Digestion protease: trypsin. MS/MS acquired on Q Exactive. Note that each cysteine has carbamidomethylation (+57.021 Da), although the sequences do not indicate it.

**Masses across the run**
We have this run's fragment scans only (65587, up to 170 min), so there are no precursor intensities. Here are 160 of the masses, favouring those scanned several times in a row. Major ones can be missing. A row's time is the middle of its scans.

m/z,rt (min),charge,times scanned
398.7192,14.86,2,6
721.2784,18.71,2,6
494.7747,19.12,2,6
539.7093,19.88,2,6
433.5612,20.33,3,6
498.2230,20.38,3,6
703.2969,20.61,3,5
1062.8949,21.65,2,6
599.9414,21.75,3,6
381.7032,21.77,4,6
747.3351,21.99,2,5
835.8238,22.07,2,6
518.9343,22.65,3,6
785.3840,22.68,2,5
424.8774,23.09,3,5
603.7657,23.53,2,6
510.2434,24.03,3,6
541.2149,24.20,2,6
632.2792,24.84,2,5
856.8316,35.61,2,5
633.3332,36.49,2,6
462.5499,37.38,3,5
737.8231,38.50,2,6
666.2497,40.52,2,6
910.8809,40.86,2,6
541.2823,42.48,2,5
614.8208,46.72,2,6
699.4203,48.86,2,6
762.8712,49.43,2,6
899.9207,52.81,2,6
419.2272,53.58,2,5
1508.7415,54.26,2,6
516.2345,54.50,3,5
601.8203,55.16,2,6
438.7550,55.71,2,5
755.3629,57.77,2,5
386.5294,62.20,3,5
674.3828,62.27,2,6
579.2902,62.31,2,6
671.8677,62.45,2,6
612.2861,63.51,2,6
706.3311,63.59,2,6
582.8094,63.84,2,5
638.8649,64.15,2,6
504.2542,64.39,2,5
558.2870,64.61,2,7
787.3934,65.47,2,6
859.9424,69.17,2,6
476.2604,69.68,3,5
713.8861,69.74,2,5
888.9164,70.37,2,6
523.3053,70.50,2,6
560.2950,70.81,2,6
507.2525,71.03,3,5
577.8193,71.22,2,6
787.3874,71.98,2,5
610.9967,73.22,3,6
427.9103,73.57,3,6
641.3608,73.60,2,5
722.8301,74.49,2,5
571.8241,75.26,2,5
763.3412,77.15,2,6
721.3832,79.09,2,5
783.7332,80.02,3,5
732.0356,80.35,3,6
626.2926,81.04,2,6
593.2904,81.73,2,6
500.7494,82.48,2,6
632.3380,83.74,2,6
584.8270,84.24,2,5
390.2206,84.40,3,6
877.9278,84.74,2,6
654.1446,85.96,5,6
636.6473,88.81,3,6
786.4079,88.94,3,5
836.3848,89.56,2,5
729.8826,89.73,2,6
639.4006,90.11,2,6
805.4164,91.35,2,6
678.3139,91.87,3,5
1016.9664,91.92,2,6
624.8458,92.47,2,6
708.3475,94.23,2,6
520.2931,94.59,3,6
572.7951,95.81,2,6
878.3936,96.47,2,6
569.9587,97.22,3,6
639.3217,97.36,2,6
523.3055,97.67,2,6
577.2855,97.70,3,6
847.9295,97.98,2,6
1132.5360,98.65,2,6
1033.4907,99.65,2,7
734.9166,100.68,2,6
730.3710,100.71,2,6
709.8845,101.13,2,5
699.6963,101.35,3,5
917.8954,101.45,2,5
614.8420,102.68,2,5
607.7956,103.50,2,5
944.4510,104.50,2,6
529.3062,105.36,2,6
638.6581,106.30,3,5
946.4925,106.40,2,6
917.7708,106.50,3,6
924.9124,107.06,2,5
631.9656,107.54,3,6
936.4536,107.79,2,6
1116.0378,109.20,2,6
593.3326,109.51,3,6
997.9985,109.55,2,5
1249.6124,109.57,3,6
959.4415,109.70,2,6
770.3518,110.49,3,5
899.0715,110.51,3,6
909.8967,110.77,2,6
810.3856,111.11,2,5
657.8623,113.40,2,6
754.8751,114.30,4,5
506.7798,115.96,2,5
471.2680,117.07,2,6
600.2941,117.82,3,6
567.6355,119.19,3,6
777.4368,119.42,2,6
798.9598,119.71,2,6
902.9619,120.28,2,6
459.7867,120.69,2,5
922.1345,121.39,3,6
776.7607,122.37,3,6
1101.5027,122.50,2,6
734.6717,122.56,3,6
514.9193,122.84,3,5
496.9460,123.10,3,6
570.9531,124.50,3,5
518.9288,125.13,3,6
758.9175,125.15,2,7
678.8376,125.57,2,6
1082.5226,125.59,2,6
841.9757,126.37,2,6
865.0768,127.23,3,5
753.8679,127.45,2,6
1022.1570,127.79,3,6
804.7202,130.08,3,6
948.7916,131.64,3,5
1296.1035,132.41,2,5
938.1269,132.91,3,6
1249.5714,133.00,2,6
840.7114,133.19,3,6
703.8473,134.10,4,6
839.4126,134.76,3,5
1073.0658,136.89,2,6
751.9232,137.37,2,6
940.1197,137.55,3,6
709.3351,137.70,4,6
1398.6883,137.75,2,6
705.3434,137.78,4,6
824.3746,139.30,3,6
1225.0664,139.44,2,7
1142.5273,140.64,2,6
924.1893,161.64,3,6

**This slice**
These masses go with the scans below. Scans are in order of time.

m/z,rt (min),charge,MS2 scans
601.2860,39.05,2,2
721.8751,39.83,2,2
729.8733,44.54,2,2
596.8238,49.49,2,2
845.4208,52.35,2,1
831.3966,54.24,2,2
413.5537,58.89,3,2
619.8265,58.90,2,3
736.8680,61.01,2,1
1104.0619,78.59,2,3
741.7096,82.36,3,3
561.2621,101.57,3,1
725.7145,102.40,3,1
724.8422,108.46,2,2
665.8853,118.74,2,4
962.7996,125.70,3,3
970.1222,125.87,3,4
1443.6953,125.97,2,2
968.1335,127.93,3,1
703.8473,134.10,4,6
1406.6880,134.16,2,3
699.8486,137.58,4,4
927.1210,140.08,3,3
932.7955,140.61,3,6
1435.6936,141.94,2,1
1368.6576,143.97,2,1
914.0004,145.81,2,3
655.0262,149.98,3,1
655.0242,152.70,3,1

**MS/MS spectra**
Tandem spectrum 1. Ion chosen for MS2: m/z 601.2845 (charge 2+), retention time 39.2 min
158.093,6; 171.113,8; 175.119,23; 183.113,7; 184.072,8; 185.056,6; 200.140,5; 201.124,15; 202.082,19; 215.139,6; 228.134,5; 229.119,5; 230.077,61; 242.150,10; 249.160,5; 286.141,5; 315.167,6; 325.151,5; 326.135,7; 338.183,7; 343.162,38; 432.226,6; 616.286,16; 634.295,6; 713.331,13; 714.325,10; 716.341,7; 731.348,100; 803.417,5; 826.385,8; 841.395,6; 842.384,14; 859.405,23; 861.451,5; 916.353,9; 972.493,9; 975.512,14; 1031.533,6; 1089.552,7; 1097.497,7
Assigned peaks:
- 731.35: y5+
- 230.08: b2+
- 343.16: b3+
- 859.41: y6+
- 175.12: y1+
- 202.08: a2+
- 616.29: y4-H2O+
- 201.12: internal DI-CO
- 842.38: y6-NH3+
- 713.33: y5-H2O+
- 242.15: internal IQ
- 714.33: y5-NH3+
- 972.49: y7+
- 326.14: b3-NH3+
- 315.17: a3+
- 158.09: y1-NH3+
- 634.30: y4+
- 841.40: y6-H2O+
- 229.12: internal DI
- 325.15: b3-H2O+
Peptide: NDIQPW[Oxidation]QER
Confidence: leaning, 75%
Runners-up: n/a

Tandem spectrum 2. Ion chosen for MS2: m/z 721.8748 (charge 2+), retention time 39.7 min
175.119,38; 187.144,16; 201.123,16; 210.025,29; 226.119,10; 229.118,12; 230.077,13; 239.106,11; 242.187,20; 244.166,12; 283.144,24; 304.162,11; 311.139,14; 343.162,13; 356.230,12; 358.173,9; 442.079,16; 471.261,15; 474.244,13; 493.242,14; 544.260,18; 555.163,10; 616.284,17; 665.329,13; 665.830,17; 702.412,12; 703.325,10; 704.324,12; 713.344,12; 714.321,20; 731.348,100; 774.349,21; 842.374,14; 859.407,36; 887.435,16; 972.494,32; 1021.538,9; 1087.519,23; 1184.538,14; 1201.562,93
Assigned peaks:
- 731.35: y5+
- 1201.56: y9+
- 175.12: y1+
- 859.41: y6+
- 972.49: y7+
- 1087.52: y8+
- 714.32: y5-NH3+
- 242.19: b2+
- 544.26: y8++
- 665.83: y10++ iso1
- 616.28: y4-H2O+
- 201.12: internal DI-CO
- 471.26: b4+
- 1184.54: y9-NH3+
- 842.37: y6-NH3+
- 343.16: internal NDI
- 665.33: y10++
- 230.08: internal ND
- 713.34: y5-H2O+
- 229.12: internal DI
- 356.23: b3+
- 304.16: y2+
- 226.12: internal QP
- 358.17: internal KND
Peptide: IKNDIQPW[Oxidation]QER
Confidence: tentative, 60%
Runners-up: IKNDIQP[Oxidation]WQER, doubtful, 15%

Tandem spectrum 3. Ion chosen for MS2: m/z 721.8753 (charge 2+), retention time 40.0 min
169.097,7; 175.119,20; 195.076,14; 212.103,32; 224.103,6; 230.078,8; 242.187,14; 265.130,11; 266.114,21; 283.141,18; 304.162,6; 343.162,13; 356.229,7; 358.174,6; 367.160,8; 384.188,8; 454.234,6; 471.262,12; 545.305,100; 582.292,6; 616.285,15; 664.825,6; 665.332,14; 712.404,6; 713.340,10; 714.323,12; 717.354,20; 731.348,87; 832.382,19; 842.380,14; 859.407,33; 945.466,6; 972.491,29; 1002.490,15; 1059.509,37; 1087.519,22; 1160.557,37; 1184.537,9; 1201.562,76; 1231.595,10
Assigned peaks:
- 731.35: y5+
- 1201.56: y9+
- 859.41: y6+
- 972.49: y7+
- 1087.52: y8+
- 175.12: y1+
- 616.29: y4-H2O+
- 242.19: b2+
- 842.38: y6-NH3+
- 665.33: y10++
- 343.16: internal NDI
- 471.26: b4+
- 714.32: y5-NH3+
- 713.34: y5-H2O+
- 1184.54: y9-NH3+
- 230.08: internal ND
- 356.23: b3+
- 454.23: b4-NH3+
- 712.40: b6+
- 358.17: internal KND
- 304.16: y2+
Peptide: IKNDIQPW[Oxidation]QER
Confidence: tentative, 60%
Runners-up: IKNDIQP[Oxidation]WQER, doubtful, 15%

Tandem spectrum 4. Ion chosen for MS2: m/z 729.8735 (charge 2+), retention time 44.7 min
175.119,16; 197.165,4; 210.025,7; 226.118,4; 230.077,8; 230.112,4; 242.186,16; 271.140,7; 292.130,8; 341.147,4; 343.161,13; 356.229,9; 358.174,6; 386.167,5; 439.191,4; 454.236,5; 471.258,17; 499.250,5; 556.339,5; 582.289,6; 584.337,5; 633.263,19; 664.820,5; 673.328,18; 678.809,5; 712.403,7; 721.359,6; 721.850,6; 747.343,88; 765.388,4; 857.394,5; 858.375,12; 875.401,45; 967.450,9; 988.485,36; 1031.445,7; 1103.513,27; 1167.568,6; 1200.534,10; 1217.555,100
Assigned peaks:
- 1217.56: y9+
- 747.34: y5+
- 875.40: y6+
- 988.49: y7+
- 1103.51: y8+
- 633.26: y4-NH3+
- 673.33: y10++
- 471.26: b4+
- 242.19: b2+
- 175.12: y1+
- 343.16: internal NDI
- 858.38: y6-NH3+
- 1200.53: y9-NH3+
- 356.23: b3+
- 230.08: internal ND
- 712.40: b6+
- 721.36: p-NH3++
- 358.17: internal KND
- 664.82: y10-NH3++
- 584.34: b5+
- 857.39: y6-H2O+
- 226.12: internal QP
Peptide: IKNDIQPW[Dioxidation]QER
Confidence: fairly confident, 85%
Runners-up: n/a

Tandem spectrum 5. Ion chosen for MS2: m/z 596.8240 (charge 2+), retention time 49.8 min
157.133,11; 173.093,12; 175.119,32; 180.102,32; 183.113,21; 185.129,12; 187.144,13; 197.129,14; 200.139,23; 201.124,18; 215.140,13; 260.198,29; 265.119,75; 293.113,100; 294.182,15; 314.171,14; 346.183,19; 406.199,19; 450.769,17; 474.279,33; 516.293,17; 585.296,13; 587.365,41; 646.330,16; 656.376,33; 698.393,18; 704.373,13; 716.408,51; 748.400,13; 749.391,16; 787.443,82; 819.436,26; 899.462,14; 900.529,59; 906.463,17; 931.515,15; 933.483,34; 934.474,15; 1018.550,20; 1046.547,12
Assigned peaks:
- 293.11: b2+
- 787.44: y7+
- 265.12: a2+
- 900.53: y8+
- 716.41: y6+
- 587.37: y5+
- 474.28: y4+
- 175.12: y1+
- 406.20: b3+
- 346.18: y3+
- 698.39: y6-H2O+
- 450.77: y8++
- 294.18: y5++
- 314.17: internal ELA
- 185.13: internal LA
- 157.13: internal LA-CO
Peptide: YELAELKNGR
Confidence: confident, 99%
Runners-up: n/a

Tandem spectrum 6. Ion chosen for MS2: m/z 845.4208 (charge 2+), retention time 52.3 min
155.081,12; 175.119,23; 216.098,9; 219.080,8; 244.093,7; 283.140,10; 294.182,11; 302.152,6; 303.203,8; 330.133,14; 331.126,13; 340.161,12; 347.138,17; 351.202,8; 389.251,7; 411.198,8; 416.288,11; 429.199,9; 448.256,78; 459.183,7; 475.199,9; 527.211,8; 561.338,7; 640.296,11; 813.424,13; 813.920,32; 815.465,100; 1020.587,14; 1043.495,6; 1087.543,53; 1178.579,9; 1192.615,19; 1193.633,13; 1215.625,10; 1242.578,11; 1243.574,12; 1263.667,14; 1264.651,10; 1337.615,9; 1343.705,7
Assigned peaks:
- 448.26: y4+
- 1087.54: y11+
- 347.14: b3+
- 813.42: p-CH4SO++
- 340.16: b4-CH4SO+
- 155.08: b2-CH4SO+
- 1243.57: b13+ iso1
- 294.18: y2+
- 1242.58: b13+
- 1215.63: y12+
- 283.14: b3-CH4SO+
- 475.20: b5+
- 1178.58: b13-CH4SO+
- 219.08: b2+
- 527.21: internal PGEGGE
- 351.20: y3+
- 411.20: b5-CH4SO+
- 1343.71: y14+
- 561.34: y5+
- 244.09: internal GEG
- 302.15: internal PGF
Peptide: M[Oxidation]AQGAKPGEGGELPGFK
Confidence: confident, 99%
Runners-up: n/a

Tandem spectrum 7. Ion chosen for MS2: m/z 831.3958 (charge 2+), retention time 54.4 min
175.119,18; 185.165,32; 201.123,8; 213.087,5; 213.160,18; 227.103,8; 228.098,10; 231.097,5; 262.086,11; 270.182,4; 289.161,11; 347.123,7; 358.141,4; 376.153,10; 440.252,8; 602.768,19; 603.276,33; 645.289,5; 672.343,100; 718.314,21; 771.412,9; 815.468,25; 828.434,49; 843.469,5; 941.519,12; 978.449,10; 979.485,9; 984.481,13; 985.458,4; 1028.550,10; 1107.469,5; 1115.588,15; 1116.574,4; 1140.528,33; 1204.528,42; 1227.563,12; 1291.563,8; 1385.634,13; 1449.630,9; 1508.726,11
Assigned peaks:
- 1204.53: y10+
- 1140.53: y10-CH4SO+
- 185.17: a2+
- 718.31: y6+
- 602.77: y10++
- 175.12: y1+
- 213.16: b2+
- 1385.63: y13-CH4SO+
- 1227.56: b12-NH3+
- 289.16: y2+
- 376.15: internal M[Oxidation]ID
- 1449.63: y13+
- 1291.56: y11+
- 440.25: b5-H2O+
- 1107.47: y9+
- 270.18: b3+
Peptide: VLGTSPEM[Oxidation]IDNAENR
Confidence: confident, 99%
Runners-up: n/a

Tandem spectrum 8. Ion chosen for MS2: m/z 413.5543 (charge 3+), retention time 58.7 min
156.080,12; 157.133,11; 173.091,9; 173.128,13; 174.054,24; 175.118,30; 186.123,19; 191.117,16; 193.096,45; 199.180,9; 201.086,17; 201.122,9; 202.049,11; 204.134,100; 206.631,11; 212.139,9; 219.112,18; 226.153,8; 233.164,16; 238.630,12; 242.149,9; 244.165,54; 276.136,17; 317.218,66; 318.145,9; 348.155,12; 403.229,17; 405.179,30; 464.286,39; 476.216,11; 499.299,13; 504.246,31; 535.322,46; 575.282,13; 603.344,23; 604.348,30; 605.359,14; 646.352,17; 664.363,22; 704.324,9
Assigned peaks:
- 204.13: y2+
- 317.22: y3+
- 535.32: y5+
- 193.10: b3-H2O++
- 464.29: y4+
- 504.25: b4+
- 664.36: y6+
- 186.12: y2-H2O+
- 219.11: internal AF
- 646.35: y6-H2O+
- 201.09: internal AE
- 191.12: internal AF-CO
- 575.28: b5+
- 348.16: internal EAF
- 173.09: internal TA
- 704.32: b6+
Peptide: MKE[Methyl]TAEAFLGK
Confidence: tentative, 50%
Runners-up: MK[Methyl]ETAEAFLGK, doubtful, 35%

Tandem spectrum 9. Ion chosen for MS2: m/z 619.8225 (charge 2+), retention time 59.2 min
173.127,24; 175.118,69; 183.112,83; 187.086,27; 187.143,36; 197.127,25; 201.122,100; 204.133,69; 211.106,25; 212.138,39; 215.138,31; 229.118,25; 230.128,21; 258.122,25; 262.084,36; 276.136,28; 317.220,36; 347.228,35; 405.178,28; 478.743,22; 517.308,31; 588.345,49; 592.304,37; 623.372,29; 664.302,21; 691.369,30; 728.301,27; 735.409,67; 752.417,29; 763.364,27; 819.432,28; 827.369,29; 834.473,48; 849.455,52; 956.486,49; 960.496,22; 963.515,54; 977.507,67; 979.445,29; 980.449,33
Assigned peaks: no assignments
Peptide: no confident match

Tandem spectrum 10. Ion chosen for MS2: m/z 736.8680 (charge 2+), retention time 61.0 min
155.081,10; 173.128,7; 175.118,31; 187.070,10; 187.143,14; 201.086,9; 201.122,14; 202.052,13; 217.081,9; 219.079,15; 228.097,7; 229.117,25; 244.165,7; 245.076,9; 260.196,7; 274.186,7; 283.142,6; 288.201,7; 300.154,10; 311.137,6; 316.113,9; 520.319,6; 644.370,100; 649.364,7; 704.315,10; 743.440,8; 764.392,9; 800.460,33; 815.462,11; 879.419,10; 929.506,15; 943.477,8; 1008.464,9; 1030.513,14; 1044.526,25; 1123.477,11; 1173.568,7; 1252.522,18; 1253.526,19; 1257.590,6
Assigned peaks:
- 644.37: y6+
- 800.46: y8+
- 175.12: y1+
- 229.12: b2+
- 1044.53: y10+
- 929.51: y9+
- 201.12: a2+
- 300.15: b3+
- 187.07: internal DA
- 201.09: internal AE
- 316.11: internal DAE
- 217.08: internal ED-CO
- 245.08: internal ED
- 743.44: y7+
- 288.20: y2+
- 1173.57: y11+
Peptide: LDAEDEGVPSTAIR
Confidence: confident, 99%
Runners-up: n/a

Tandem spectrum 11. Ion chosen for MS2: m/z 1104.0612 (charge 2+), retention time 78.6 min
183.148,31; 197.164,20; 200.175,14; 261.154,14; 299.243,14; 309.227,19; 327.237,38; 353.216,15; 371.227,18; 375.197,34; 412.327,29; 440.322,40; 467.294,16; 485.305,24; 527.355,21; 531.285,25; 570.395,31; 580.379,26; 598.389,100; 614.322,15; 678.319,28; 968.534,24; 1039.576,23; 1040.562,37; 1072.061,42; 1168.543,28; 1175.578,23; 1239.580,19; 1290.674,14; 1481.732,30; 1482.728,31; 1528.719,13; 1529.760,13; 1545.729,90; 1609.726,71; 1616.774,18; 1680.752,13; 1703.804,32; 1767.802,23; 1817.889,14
Assigned peaks:
- 598.39: b6+
- 1545.73: y15-CH4SO+
- 1609.73: y15+
- 1072.06: p-CH4SO++
- 440.32: b4+
- 327.24: b3+
- 375.20: y3+
- 1703.80: y17-CH4SO+
- 570.40: a6+
- 412.33: a4+
- 678.32: y6+
- 1168.54: y10+
- 580.38: b6-H2O+
- 531.29: y5+
- 968.53: b10+
- 1175.58: y11-CH4SO+
- 1039.58: b11+
- 1767.80: y17+
- 527.36: b5+
- 1239.58: y11+
- 309.23: b3-H2O+
- 1616.77: y16-CH4SO+
- 371.23: internal VISA
- 614.32: y6-CH4SO+
- 200.18: a2+
- 261.15: y2+
- 299.24: a3+
- 1680.75: y16+
Peptide: KVVISAPSADAPM[Oxidation]FVM[Oxidation]GVNNK
Confidence: confident, 99%
Runners-up: n/a

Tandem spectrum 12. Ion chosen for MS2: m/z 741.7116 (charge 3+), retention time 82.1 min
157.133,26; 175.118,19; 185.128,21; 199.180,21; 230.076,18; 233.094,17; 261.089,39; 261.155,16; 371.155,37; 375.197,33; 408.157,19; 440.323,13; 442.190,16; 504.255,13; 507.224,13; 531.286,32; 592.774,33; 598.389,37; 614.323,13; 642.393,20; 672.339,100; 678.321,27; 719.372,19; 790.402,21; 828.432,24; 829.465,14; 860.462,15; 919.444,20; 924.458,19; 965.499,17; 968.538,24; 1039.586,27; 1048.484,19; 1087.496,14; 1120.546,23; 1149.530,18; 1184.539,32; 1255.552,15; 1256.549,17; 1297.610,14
Compared with scan 11, this peptide measures about 16.01 Da heavier. The peaks in common include that scan's b4+, b6+, b10+, y2+, y3+, y5+ and y6+. Shifted by that mass: that scan's y10+ to 1184.54.
Assigned peaks:
- 598.39: b6+
- 371.16: internal PSAD
- 592.77: y10++
- 375.20: y3+
- 1184.54: y10+
- 531.29: y5+
- 678.32: y6+
- 968.54: b10+
- 1120.55: y10-CH4SO+
- 408.16: internal PM[Dioxidation]F
- 924.46: y8+
- 442.19: internal PSADA
- 261.16: y2+
- 860.46: y8-CH4SO+
- 1087.50: y9+
- 440.32: b4+
- 614.32: y6-CH4SO+
- 507.22: internal PM[Dioxidation]FV
Peptide: KVVISAPSADAPM[Dioxidation]FVM[Oxidation]GVNNK
Confidence: fairly confident, 90%
Runners-up: n/a

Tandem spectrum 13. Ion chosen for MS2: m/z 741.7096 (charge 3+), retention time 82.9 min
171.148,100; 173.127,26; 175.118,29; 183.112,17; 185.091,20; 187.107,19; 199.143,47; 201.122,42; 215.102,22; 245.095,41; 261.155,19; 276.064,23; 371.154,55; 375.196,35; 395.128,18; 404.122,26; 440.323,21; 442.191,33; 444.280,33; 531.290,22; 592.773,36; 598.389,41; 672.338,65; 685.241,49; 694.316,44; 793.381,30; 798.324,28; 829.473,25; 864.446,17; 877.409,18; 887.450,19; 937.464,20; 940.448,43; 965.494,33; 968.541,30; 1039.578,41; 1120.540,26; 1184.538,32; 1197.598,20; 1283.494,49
The same precursor as scan 12. A modification may sit on another residue here, which would move the fragments between the two sites. Recurring here: that scan's b4+, b6+, b10+, y2+, y3+, y5+, y10+ and y10++.
Assigned peaks:
- 371.15: internal PSAD
- 694.32: y6+
- 940.45: y8+
- 1039.58: b11+
- 598.39: b6+
- 592.77: y10++
- 375.20: y3+
- 442.19: internal PSADA
- 1184.54: y10+
- 968.54: b10+
- 793.38: y7+
- 1120.54: y10-CH4SO+
- 531.29: y5+
- 440.32: b4+
- 261.16: y2+
Peptide: KVVISAPSADAPM[Oxidation]FVM[Dioxidation]GVNNK
Confidence: leaning, 80%
Runners-up: KVVISAPSADAP[Oxidation]MFVM[Dioxidation]GVNNK, doubtful, 10%

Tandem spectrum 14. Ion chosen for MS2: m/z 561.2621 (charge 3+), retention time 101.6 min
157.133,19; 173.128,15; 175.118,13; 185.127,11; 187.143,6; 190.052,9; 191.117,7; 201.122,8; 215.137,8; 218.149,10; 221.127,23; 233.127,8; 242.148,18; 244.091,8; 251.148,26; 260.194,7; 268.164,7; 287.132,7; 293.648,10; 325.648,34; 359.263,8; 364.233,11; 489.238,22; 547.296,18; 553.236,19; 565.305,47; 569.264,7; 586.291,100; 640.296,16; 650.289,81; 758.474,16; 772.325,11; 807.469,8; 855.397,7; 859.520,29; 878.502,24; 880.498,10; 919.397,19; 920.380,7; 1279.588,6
Assigned peaks:
- 586.29: y6-CH4SO+
- 650.29: y6+
- 325.65: y6++
- 489.24: y5-CH4SO+
- 553.24: y5+
- 919.40: b7+
- 175.12: y1+
- 772.33: b6+
- 293.65: y6-CH4SO++
- 855.40: b7-CH4SO+
- 268.16: internal IPG
Peptide: M[Oxidation]DKFFSFIPGM[Oxidation]SSR
Confidence: fairly confident, 90%
Runners-up: n/a

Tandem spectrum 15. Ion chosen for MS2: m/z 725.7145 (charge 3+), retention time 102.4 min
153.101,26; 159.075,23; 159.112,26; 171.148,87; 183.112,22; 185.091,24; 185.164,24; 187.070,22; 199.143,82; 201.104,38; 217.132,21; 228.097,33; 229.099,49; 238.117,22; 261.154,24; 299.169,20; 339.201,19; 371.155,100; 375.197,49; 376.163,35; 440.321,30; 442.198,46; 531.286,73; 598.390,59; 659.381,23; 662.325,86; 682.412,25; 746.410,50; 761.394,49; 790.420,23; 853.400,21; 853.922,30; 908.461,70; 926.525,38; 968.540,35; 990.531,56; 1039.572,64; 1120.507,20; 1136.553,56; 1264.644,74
Against scan 11, this peptide measures about 31.99 Da lighter. Shared peaks include scan 11's b4+, b6+, b10+, b11+, y2+, y3+ and y5+. Shifted by that mass: that scan's y10+ to 1136.55.
Assigned peaks:
- 371.16: internal PSAD
- 662.33: y6+
- 531.29: y5+
- 908.46: y8+
- 1039.57: b11+
- 598.39: b6+
- 1136.55: y10+
- 375.20: y3+
- 761.39: y7+
- 968.54: b10+
- 440.32: b4+
- 261.15: y2+
Peptide: KVVISAPSADAPMFVMGVNNK
Confidence: confident, 99%
Runners-up: n/a

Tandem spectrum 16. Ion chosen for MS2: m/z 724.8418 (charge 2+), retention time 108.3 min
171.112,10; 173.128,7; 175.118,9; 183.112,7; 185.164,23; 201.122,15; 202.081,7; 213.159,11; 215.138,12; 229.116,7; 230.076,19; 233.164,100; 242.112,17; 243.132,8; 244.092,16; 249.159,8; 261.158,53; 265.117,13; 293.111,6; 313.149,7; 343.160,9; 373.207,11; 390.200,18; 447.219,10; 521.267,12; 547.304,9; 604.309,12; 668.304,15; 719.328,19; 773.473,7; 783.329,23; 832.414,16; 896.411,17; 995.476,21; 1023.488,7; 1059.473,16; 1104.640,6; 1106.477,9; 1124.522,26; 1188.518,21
Assigned peaks:
- 233.16: a2+
- 261.16: b2+
- 1124.52: y9-CH4SO+
- 783.33: y6+
- 1188.52: y9+
- 995.48: y8-CH4SO+
- 719.33: y6-CH4SO+
- 390.20: b3+
- 896.41: y7+
- 832.41: y7-CH4SO+
- 1059.47: y8+
- 668.30: y5+
- 201.12: internal LD-CO
- 265.12: internal EY-CO
- 604.31: y5-CH4SO+
- 215.14: internal LE-CO
- 521.27: y4+
- 447.22: y3-NH3+
- 243.13: internal LE
- 229.12: internal LD
- 293.11: internal EY
Peptide: FLEYLDM[Oxidation]GW[Dioxidation]VK
Confidence: fairly confident, 85%
Runners-up: n/a

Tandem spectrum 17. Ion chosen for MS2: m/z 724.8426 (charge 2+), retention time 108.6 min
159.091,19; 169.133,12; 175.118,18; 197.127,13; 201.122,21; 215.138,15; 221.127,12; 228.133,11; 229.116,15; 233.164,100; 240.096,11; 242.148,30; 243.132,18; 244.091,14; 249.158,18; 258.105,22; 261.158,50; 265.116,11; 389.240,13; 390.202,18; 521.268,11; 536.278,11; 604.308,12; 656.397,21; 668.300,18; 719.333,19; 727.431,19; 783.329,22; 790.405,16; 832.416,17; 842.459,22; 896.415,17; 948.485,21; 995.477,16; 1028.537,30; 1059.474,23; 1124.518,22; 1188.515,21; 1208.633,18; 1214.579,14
Same precursor as scan 16 and at about the same time. The peaks in common include scan 16's b2+, b3+, y4+, y5+, y6+, y7+, y8+ and y9+.
Assigned peaks:
- 233.16: a2+
- 261.16: b2+
- 1059.47: y8+
- 783.33: y6+
- 1124.52: y9-CH4SO+
- 1188.52: y9+
- 159.09: imm(W)
- 719.33: y6-CH4SO+
- 390.20: b3+
- 668.30: y5+
- 896.42: y7+
- 832.42: y7-CH4SO+
- 995.48: y8-CH4SO+
- 604.31: y5-CH4SO+
- 521.27: y4+
Peptide: FLEYLDM[Oxidation]GW[Dioxidation]VK
Confidence: fairly confident, 85%
Runners-up: n/a

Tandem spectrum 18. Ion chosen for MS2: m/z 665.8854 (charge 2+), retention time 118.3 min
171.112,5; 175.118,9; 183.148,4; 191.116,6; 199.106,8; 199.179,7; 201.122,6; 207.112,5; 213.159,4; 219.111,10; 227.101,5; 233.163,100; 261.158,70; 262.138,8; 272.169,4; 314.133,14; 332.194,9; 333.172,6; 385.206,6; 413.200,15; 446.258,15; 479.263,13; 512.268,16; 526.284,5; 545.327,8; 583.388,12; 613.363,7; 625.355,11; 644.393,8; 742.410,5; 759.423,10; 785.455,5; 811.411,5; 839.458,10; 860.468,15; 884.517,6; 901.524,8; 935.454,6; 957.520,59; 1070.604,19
Assigned peaks:
- 233.16: a2+
- 261.16: b2+
- 957.52: y9+
- 1070.60: y10+
- 512.27: internal PTDVV
- 446.26: y4+
- 413.20: internal PTDV
- 860.47: y8+
- 314.13: internal PTD
- 479.26: y9++
- 625.36: internal PTDVVL
- 759.42: y7+
- 545.33: y5+
- 199.11: internal PT
- 262.14: y2+
- 644.39: y6+
- 333.17: y3+
- 171.11: internal PT-CO
- 213.16: internal VL
Peptide: FILPTDVVLADK
Confidence: confident, 99%
Runners-up: n/a

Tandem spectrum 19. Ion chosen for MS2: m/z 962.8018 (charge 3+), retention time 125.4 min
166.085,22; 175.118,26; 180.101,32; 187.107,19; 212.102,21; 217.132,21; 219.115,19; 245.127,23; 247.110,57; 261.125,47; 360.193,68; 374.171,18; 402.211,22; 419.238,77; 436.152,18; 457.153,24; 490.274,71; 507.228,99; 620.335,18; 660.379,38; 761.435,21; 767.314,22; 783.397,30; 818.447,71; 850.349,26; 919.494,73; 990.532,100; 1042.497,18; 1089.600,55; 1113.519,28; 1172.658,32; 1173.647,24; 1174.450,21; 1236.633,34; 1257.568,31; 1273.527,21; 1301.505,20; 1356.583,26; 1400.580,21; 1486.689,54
Assigned peaks:
- 990.53: y10+
- 419.24: y3+
- 919.49: y9+
- 490.27: y4+
- 818.45: y8+
- 360.19: b3+
- 247.11: b2+
- 1089.60: y11+
- 261.13: internal M[Oxidation]L
- 660.38: y6+
- 175.12: y1+
- 457.15: internal PEDD
- 245.13: internal PF
- 402.21: y3-NH3+
- 217.13: internal PF-CO
- 212.10: internal PN
- 219.12: a2+
Peptide: VM[Oxidation]LMPEDDPNMTYIMVATGTGIAPFR
Confidence: leaning, 80%
Runners-up: VMLMPEDDPNMTYIM[Oxidation]VATGTGIAPFR, doubtful, 10%

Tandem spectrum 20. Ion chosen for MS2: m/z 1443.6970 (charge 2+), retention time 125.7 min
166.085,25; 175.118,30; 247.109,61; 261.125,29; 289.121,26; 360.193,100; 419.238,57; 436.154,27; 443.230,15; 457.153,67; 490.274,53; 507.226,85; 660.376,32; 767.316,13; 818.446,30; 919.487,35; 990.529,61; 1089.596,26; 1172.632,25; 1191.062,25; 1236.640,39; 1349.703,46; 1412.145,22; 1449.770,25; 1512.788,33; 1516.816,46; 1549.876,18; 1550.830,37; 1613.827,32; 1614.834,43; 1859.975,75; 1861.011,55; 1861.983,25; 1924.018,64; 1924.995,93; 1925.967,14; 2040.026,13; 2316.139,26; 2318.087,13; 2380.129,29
Assigned peaks:
- 360.19: internal IM[Oxidation]V
- 457.15: internal PEDD
- 990.53: y10+
- 419.24: y3+
- 490.27: y4+
- 1349.70: y13+
- 1614.83: y15+ iso1
- 1236.64: y12+
- 919.49: y9+
- 1512.79: y14+
- 660.38: y6+
- 1613.83: y15+
- 818.45: y8+
- 175.12: y1+
- 1089.60: y11+
- 1172.63: y12-CH4SO+
Peptide: VMLMPEDDPNMTYIM[Oxidation]VATGTGIAPFR
Confidence: fairly confident, 90%
Runners-up: n/a

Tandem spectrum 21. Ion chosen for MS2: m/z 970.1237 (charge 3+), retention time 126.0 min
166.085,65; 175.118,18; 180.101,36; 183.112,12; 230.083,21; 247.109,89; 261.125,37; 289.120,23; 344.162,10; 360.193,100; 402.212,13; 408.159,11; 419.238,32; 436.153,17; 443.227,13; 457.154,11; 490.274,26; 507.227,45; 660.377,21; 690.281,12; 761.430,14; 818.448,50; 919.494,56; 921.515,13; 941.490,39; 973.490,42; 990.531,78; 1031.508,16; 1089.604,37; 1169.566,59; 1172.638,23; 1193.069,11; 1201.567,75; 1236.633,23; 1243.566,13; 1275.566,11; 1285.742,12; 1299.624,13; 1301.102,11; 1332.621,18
Assigned peaks:
- 360.19: b3+
- 247.11: b2+
- 990.53: y10+
- 919.49: y9+
- 818.45: y8+
- 261.13: internal M[Oxidation]L
- 1089.60: y11+
- 419.24: y3+
- 490.27: y4+
- 660.38: y6+
- 175.12: y1+
- 761.43: y7+
- 402.21: y3-NH3+
- 183.11: b2-CH4SO+
Peptide: VM[Oxidation]LMPEDDPNMTYIMVATGTGIAPFR and a sodium ion in place of a proton (+21.982 Da), position not fixed by the fragments
Confidence: tentative, 40%
Runners-up: n/a

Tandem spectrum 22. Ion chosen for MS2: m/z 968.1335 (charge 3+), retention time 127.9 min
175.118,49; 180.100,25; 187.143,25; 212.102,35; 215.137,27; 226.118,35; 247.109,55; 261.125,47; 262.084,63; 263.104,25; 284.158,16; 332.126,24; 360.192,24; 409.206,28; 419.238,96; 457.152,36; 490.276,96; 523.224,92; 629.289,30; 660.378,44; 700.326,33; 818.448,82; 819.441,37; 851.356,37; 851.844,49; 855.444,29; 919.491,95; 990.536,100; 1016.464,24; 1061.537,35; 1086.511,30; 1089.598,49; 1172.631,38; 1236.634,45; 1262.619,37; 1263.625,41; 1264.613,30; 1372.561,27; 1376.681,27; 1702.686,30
Compared with scan 20, the neutral mass is about 16.00 Da heavier. The peaks in common include that scan's y3+, y4+, y6+, y8+, y9+, y10+, y11+ and y12+.
Assigned peaks:
- 990.54: y10+
- 490.28: y4+
- 419.24: y3+
- 919.49: y9+
- 818.45: y8+
- 247.11: b2+
- 175.12: y1+
- 1089.60: y11+
- 261.13: internal M[Oxidation]L
- 1236.63: y12+
- 660.38: y6+
- 1172.63: y12-CH4SO+
- 457.15: internal PEDD
- 212.10: internal PN
- 1372.56: b12-H2O+
- 360.19: b3+
Peptide: VM[Oxidation]LMPEDDPNMTYIM[Oxidation]VATGTGIAPFR
Confidence: fairly confident, 90%
Runners-up: n/a

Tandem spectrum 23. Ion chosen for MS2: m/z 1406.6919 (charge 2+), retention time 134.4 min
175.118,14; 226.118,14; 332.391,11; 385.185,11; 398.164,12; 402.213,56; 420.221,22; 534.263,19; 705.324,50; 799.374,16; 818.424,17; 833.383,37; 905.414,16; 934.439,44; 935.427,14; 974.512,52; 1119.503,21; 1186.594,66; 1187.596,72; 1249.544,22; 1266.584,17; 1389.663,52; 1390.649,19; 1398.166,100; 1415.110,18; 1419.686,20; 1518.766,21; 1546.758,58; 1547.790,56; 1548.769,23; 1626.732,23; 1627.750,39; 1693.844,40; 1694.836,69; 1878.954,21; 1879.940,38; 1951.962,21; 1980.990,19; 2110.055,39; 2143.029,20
Assigned peaks:
- 1398.17: p-NH3++
- 1187.60: b11+ iso1
- 1694.84: b15+ iso1
- 1186.59: b11+
- 1546.76: b14+
- 402.21: y3-H2O+
- 974.51: b9+
- 705.32: y6+
- 934.44: y9+
- 1693.84: b15+
- 833.38: y8+
- 1626.73: y15+
- 1249.54: y12-NH3+
- 420.22: y3+
- 1518.77: a14+
- 1119.50: y11+
- 1878.95: b17+
- 534.26: y4+
- 818.42: b8+
- 1266.58: y12+
- 226.12: b3+
Peptide: AGPFGQLFRPDNFVFGQTGAGNNW[Oxidation]AK
Confidence: tentative, 40%
Runners-up: n/a

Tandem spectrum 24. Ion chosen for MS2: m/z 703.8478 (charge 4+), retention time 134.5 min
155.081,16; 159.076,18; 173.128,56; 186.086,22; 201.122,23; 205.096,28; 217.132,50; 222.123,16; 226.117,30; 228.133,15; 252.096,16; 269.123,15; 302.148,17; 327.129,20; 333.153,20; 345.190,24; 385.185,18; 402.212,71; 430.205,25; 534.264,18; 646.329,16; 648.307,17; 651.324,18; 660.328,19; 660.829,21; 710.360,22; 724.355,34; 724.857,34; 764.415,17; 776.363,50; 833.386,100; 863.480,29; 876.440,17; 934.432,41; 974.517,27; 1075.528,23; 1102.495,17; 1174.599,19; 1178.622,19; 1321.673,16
Assigned peaks:
- 833.39: y8+
- 402.21: y3-H2O+
- 776.36: y7+
- 934.43: y9+
- 724.86: b13++ iso1
- 724.36: b13++
- 226.12: b3+
- 974.52: b9+
- 430.21: b5+
- 201.12: y2-NH3+
- 186.09: internal GAG
- 327.13: internal PDN
- 333.15: internal FGQ
- 534.26: y4+
- 302.15: internal GPF
- 648.31: y5+
Peptide: AGPFGQLFRPDNFVFGQTGAGNNW[Oxidation]AK
Confidence: tentative, 40%
Runners-up: n/a

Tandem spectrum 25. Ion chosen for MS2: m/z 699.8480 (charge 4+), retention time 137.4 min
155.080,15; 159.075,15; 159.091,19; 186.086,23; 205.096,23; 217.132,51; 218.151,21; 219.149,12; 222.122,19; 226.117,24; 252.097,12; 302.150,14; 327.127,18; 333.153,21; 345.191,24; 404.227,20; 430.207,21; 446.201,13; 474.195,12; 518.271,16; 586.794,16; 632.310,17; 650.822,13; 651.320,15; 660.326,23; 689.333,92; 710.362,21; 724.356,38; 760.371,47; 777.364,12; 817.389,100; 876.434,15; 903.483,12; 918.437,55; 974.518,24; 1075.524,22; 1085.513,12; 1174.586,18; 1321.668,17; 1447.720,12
Assigned peaks:
- 817.39: y8+
- 689.33: y6+
- 918.44: y9+
- 760.37: y7+
- 724.36: b13++
- 226.12: b3+
- 974.52: b9+
- 186.09: internal GQ
- 660.33: y18+++
- 205.10: internal FG
- 333.15: internal FGQ
- 430.21: b5+
- 218.15: y2+
- 404.23: y3+
- 159.09: imm(W)
- 327.13: internal PDN
- 632.31: y5+
- 518.27: y4+
- 651.32: b12++ iso1
- 159.08: internal TG
- 155.08: internal GP
- 302.15: internal GPF
- 650.82: b12++
- 474.20: internal PDNF
- 1085.51: y11-H2O+
- 1447.72: b13+
Peptide: AGPFGQLFRPDNFVFGQTGAGNNWAK
Confidence: confident, 98%
Runners-up: n/a

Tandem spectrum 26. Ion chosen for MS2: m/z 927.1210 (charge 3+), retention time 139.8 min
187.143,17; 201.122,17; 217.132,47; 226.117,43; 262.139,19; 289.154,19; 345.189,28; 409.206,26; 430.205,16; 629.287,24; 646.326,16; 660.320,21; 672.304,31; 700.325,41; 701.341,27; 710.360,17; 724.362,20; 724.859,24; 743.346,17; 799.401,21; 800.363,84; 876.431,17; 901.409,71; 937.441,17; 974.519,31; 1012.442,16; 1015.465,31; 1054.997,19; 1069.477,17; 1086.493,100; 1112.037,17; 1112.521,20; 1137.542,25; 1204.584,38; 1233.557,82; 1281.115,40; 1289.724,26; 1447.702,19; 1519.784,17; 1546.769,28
Assigned peaks:
- 1086.49: y11+
- 800.36: y8+
- 1233.56: y12+
- 901.41: y9+
- 226.12: b3+
- 672.30: y6+
- 974.52: b9+
- 1546.77: b14+
- 724.86: b13++ iso1
- 724.36: b13++
- 1447.70: b13+
- 1055.00: y19++
- 201.12: y2-NH3+
- 743.35: y7+
- 430.21: b5+
- 1012.44: y10-NH3+
Peptide: AGPFGQLFRPDNFVFGQTGAGNN[Ammonia-loss]WAK
Confidence: doubtful, 20%
Runners-up: AGPFGQLFRPDNFVFGQTGAGN[Ammonia-loss]NWAK, doubtful, 20%

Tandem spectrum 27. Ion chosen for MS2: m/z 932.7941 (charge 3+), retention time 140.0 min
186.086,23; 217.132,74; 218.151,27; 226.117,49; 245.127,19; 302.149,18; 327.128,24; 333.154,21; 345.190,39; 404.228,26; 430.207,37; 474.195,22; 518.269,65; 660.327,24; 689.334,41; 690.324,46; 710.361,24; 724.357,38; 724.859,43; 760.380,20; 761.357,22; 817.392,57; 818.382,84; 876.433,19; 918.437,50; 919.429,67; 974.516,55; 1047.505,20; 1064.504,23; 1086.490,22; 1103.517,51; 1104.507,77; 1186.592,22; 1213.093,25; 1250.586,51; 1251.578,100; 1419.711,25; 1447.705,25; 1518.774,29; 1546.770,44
The same neutral mass as scan 25, at another charge, but 3 min later. Shared peaks include that scan's b13+, b13++, y2+, y3+, y4+, y6+, y8+ and y9+.
Assigned peaks:
- 217.13: internal PF-CO
- 518.27: y4+
- 817.39: y8+
- 974.52: b9+
- 1250.59: y12+
- 1103.52: y11+
- 918.44: y9+
- 226.12: b3+
- 1546.77: b14+
- 724.86: b13++ iso1
- 689.33: y6+
- 724.36: b13++
- 430.21: b5+
- 1518.77: a14+
- 218.15: y2+
- 404.23: y3+
- 1419.71: a13+
- 1447.71: b13+
- 327.13: internal PDN
- 186.09: internal GQ
- 1186.59: b11+
- 1086.49: y11-NH3+
- 474.20: internal PDNF
- 333.15: internal FGQ
- 245.13: internal PF
- 302.15: internal GPF
Peptide: AGPFGQLFRPDNFVFGQTGAGNNWAK
Confidence: confident, 99%
Runners-up: n/a

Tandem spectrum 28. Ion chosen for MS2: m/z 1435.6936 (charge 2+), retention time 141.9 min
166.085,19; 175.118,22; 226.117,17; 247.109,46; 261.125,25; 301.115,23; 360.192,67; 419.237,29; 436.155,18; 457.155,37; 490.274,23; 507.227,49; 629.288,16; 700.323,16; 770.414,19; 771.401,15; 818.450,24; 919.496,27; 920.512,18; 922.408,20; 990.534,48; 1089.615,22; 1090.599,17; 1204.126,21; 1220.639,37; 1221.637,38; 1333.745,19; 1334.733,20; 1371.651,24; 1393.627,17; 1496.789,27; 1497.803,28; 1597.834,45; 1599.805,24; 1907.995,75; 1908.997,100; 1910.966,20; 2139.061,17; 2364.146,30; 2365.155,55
Against scan 20, this peptide measures about 16.01 Da lighter. Shared peaks include that scan's y1+, y3+, y4+, y8+, y9+ and y10+. Shifted by that mass: scan 20's y12+ to 1220.64, y14+ to 1496.79, y15+ to 1597.83.
Assigned peaks:
- 990.53: y10+
- 1597.83: y15+
- 1221.64: y12+ iso1
- 457.16: internal PEDD
- 1220.64: y12+
- 419.24: y3+
- 1497.80: y14+ iso1
- 919.50: y9+
- 1496.79: y14+
- 818.45: y8+
- 490.27: y4+
- 175.12: y1+
Peptide: VMLMPEDDPNMTYIMVATGTGIAPFR
Confidence: fairly confident, 90%
Runners-up: n/a

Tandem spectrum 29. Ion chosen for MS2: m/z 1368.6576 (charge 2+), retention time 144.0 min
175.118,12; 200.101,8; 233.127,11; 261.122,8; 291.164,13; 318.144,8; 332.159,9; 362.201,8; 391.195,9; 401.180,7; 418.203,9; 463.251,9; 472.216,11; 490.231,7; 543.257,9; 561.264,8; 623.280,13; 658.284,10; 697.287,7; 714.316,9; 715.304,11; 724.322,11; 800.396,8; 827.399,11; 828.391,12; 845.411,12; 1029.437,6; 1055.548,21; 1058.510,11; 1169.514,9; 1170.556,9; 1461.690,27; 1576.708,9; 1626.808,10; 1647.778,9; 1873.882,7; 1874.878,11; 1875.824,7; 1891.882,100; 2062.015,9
Assigned peaks:
- 1891.88: y16+
- 1461.69: y12+
- 1055.55: y8+
- 845.41: b9+
- 828.39: b9-NH3+
- 175.12: y1+
- 1874.88: y16-NH3+
- 472.22: b5-H2O+
- 715.30: b8-NH3+
- 827.40: b9-H2O+
- 233.13: internal PY-CO
- 658.28: b7-NH3+
- 1170.56: y9+
- 543.26: b6-H2O+
- 1647.78: y14+
- 1576.71: y13+
- 2062.02: y18+
- 418.20: y3+
- 332.16: internal PYA
- 714.32: b8-H2O+
- 318.14: internal GPY
- 561.26: b6+
- 261.12: internal PY
- 490.23: b5+
- 1873.88: y16-H2O+
- 401.18: b4-H2O+
Peptide: TGPYAANGIPFADGYADYFTLLNER
Confidence: fairly confident, 90%
Runners-up: n/a

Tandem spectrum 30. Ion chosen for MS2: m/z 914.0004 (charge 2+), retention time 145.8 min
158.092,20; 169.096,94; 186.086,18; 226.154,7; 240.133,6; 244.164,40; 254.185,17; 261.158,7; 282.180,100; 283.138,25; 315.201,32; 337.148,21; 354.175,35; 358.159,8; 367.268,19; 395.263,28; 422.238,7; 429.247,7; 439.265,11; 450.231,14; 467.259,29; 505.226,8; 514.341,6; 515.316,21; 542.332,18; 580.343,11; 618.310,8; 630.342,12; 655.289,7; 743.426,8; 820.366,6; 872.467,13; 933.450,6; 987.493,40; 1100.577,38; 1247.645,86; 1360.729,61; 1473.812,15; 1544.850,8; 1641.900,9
Assigned peaks: no assignments
Peptide: not identified

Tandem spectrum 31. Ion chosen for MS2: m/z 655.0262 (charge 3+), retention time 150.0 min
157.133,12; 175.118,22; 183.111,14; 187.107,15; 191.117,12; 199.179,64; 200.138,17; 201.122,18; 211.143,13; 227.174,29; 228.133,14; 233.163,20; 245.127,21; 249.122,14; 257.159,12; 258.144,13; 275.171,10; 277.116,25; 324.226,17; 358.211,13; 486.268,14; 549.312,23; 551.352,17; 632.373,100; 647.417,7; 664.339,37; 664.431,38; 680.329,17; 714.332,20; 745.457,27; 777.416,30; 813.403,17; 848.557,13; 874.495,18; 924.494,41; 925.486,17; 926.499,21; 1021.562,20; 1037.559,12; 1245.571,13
Assigned peaks: no assignments
Peptide: unassigned

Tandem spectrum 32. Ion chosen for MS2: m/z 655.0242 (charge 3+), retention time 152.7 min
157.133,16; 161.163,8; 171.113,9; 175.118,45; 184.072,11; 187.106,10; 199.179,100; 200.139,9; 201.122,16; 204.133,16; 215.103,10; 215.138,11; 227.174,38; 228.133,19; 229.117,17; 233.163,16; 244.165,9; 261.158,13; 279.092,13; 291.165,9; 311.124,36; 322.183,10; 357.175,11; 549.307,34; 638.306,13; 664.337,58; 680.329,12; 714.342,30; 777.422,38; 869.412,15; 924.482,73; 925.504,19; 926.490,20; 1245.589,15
Assigned peaks: no assignments
Peptide: not identified

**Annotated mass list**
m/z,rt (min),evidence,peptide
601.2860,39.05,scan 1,NDIQPW[Oxidation]QER (uncertain)
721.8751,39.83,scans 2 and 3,IKNDIQPW[Oxidation]QER (uncertain)
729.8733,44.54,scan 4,IKNDIQPW[Dioxidation]QER
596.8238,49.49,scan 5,YELAELKNGR
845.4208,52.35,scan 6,M[Oxidation]AQGAKPGEGGELPGFK
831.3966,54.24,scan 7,VLGTSPEM[Oxidation]IDNAENR
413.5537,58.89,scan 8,MKE[Methyl]TAEAFLGK (site uncertain)
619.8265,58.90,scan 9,unlabelled
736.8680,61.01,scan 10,LDAEDEGVPSTAIR
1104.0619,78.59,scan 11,KVVISAPSADAPM[Oxidation]FVM[Oxidation]GVNNK
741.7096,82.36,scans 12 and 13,KVVISAPSADAPM[Dioxidation]FVM[Oxidation]GVNNK
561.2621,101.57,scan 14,M[Oxidation]DKFFSFIPGM[Oxidation]SSR
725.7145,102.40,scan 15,KVVISAPSADAPMFVMGVNNK
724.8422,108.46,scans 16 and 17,FLEYLDM[Oxidation]GW[Dioxidation]VK
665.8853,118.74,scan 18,FILPTDVVLADK
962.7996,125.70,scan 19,VM[Oxidation]LMPEDDPNMTYIMVATGTGIAPFR (site uncertain)
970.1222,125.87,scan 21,VM[Oxidation]LMPEDDPNMTYIMVATGTGIAPFR with a sodium ion in place of a proton (+21.982 Da) (unlocalised) (only a guess)
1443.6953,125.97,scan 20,VMLMPEDDPNMTYIM[Oxidation]VATGTGIAPFR
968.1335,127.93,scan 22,VM[Oxidation]LMPEDDPNMTYIM[Oxidation]VATGTGIAPFR
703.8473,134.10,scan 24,AGPFGQLFRPDNFVFGQTGAGNNW[Oxidation]AK (only a guess)
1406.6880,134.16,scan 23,AGPFGQLFRPDNFVFGQTGAGNNW[Oxidation]AK (only a guess)
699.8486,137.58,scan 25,AGPFGQLFRPDNFVFGQTGAGNNWAK
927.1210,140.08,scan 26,AGPFGQLFRPDNFVFGQTGAGNN[Ammonia-loss]WAK (only a guess)
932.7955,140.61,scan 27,AGPFGQLFRPDNFVFGQTGAGNNWAK
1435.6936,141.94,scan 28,VMLMPEDDPNMTYIMVATGTGIAPFR
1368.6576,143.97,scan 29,TGPYAANGIPFADGYADYFTLLNER
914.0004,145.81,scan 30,unlabelled
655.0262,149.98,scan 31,unlabelled
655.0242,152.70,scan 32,unlabelled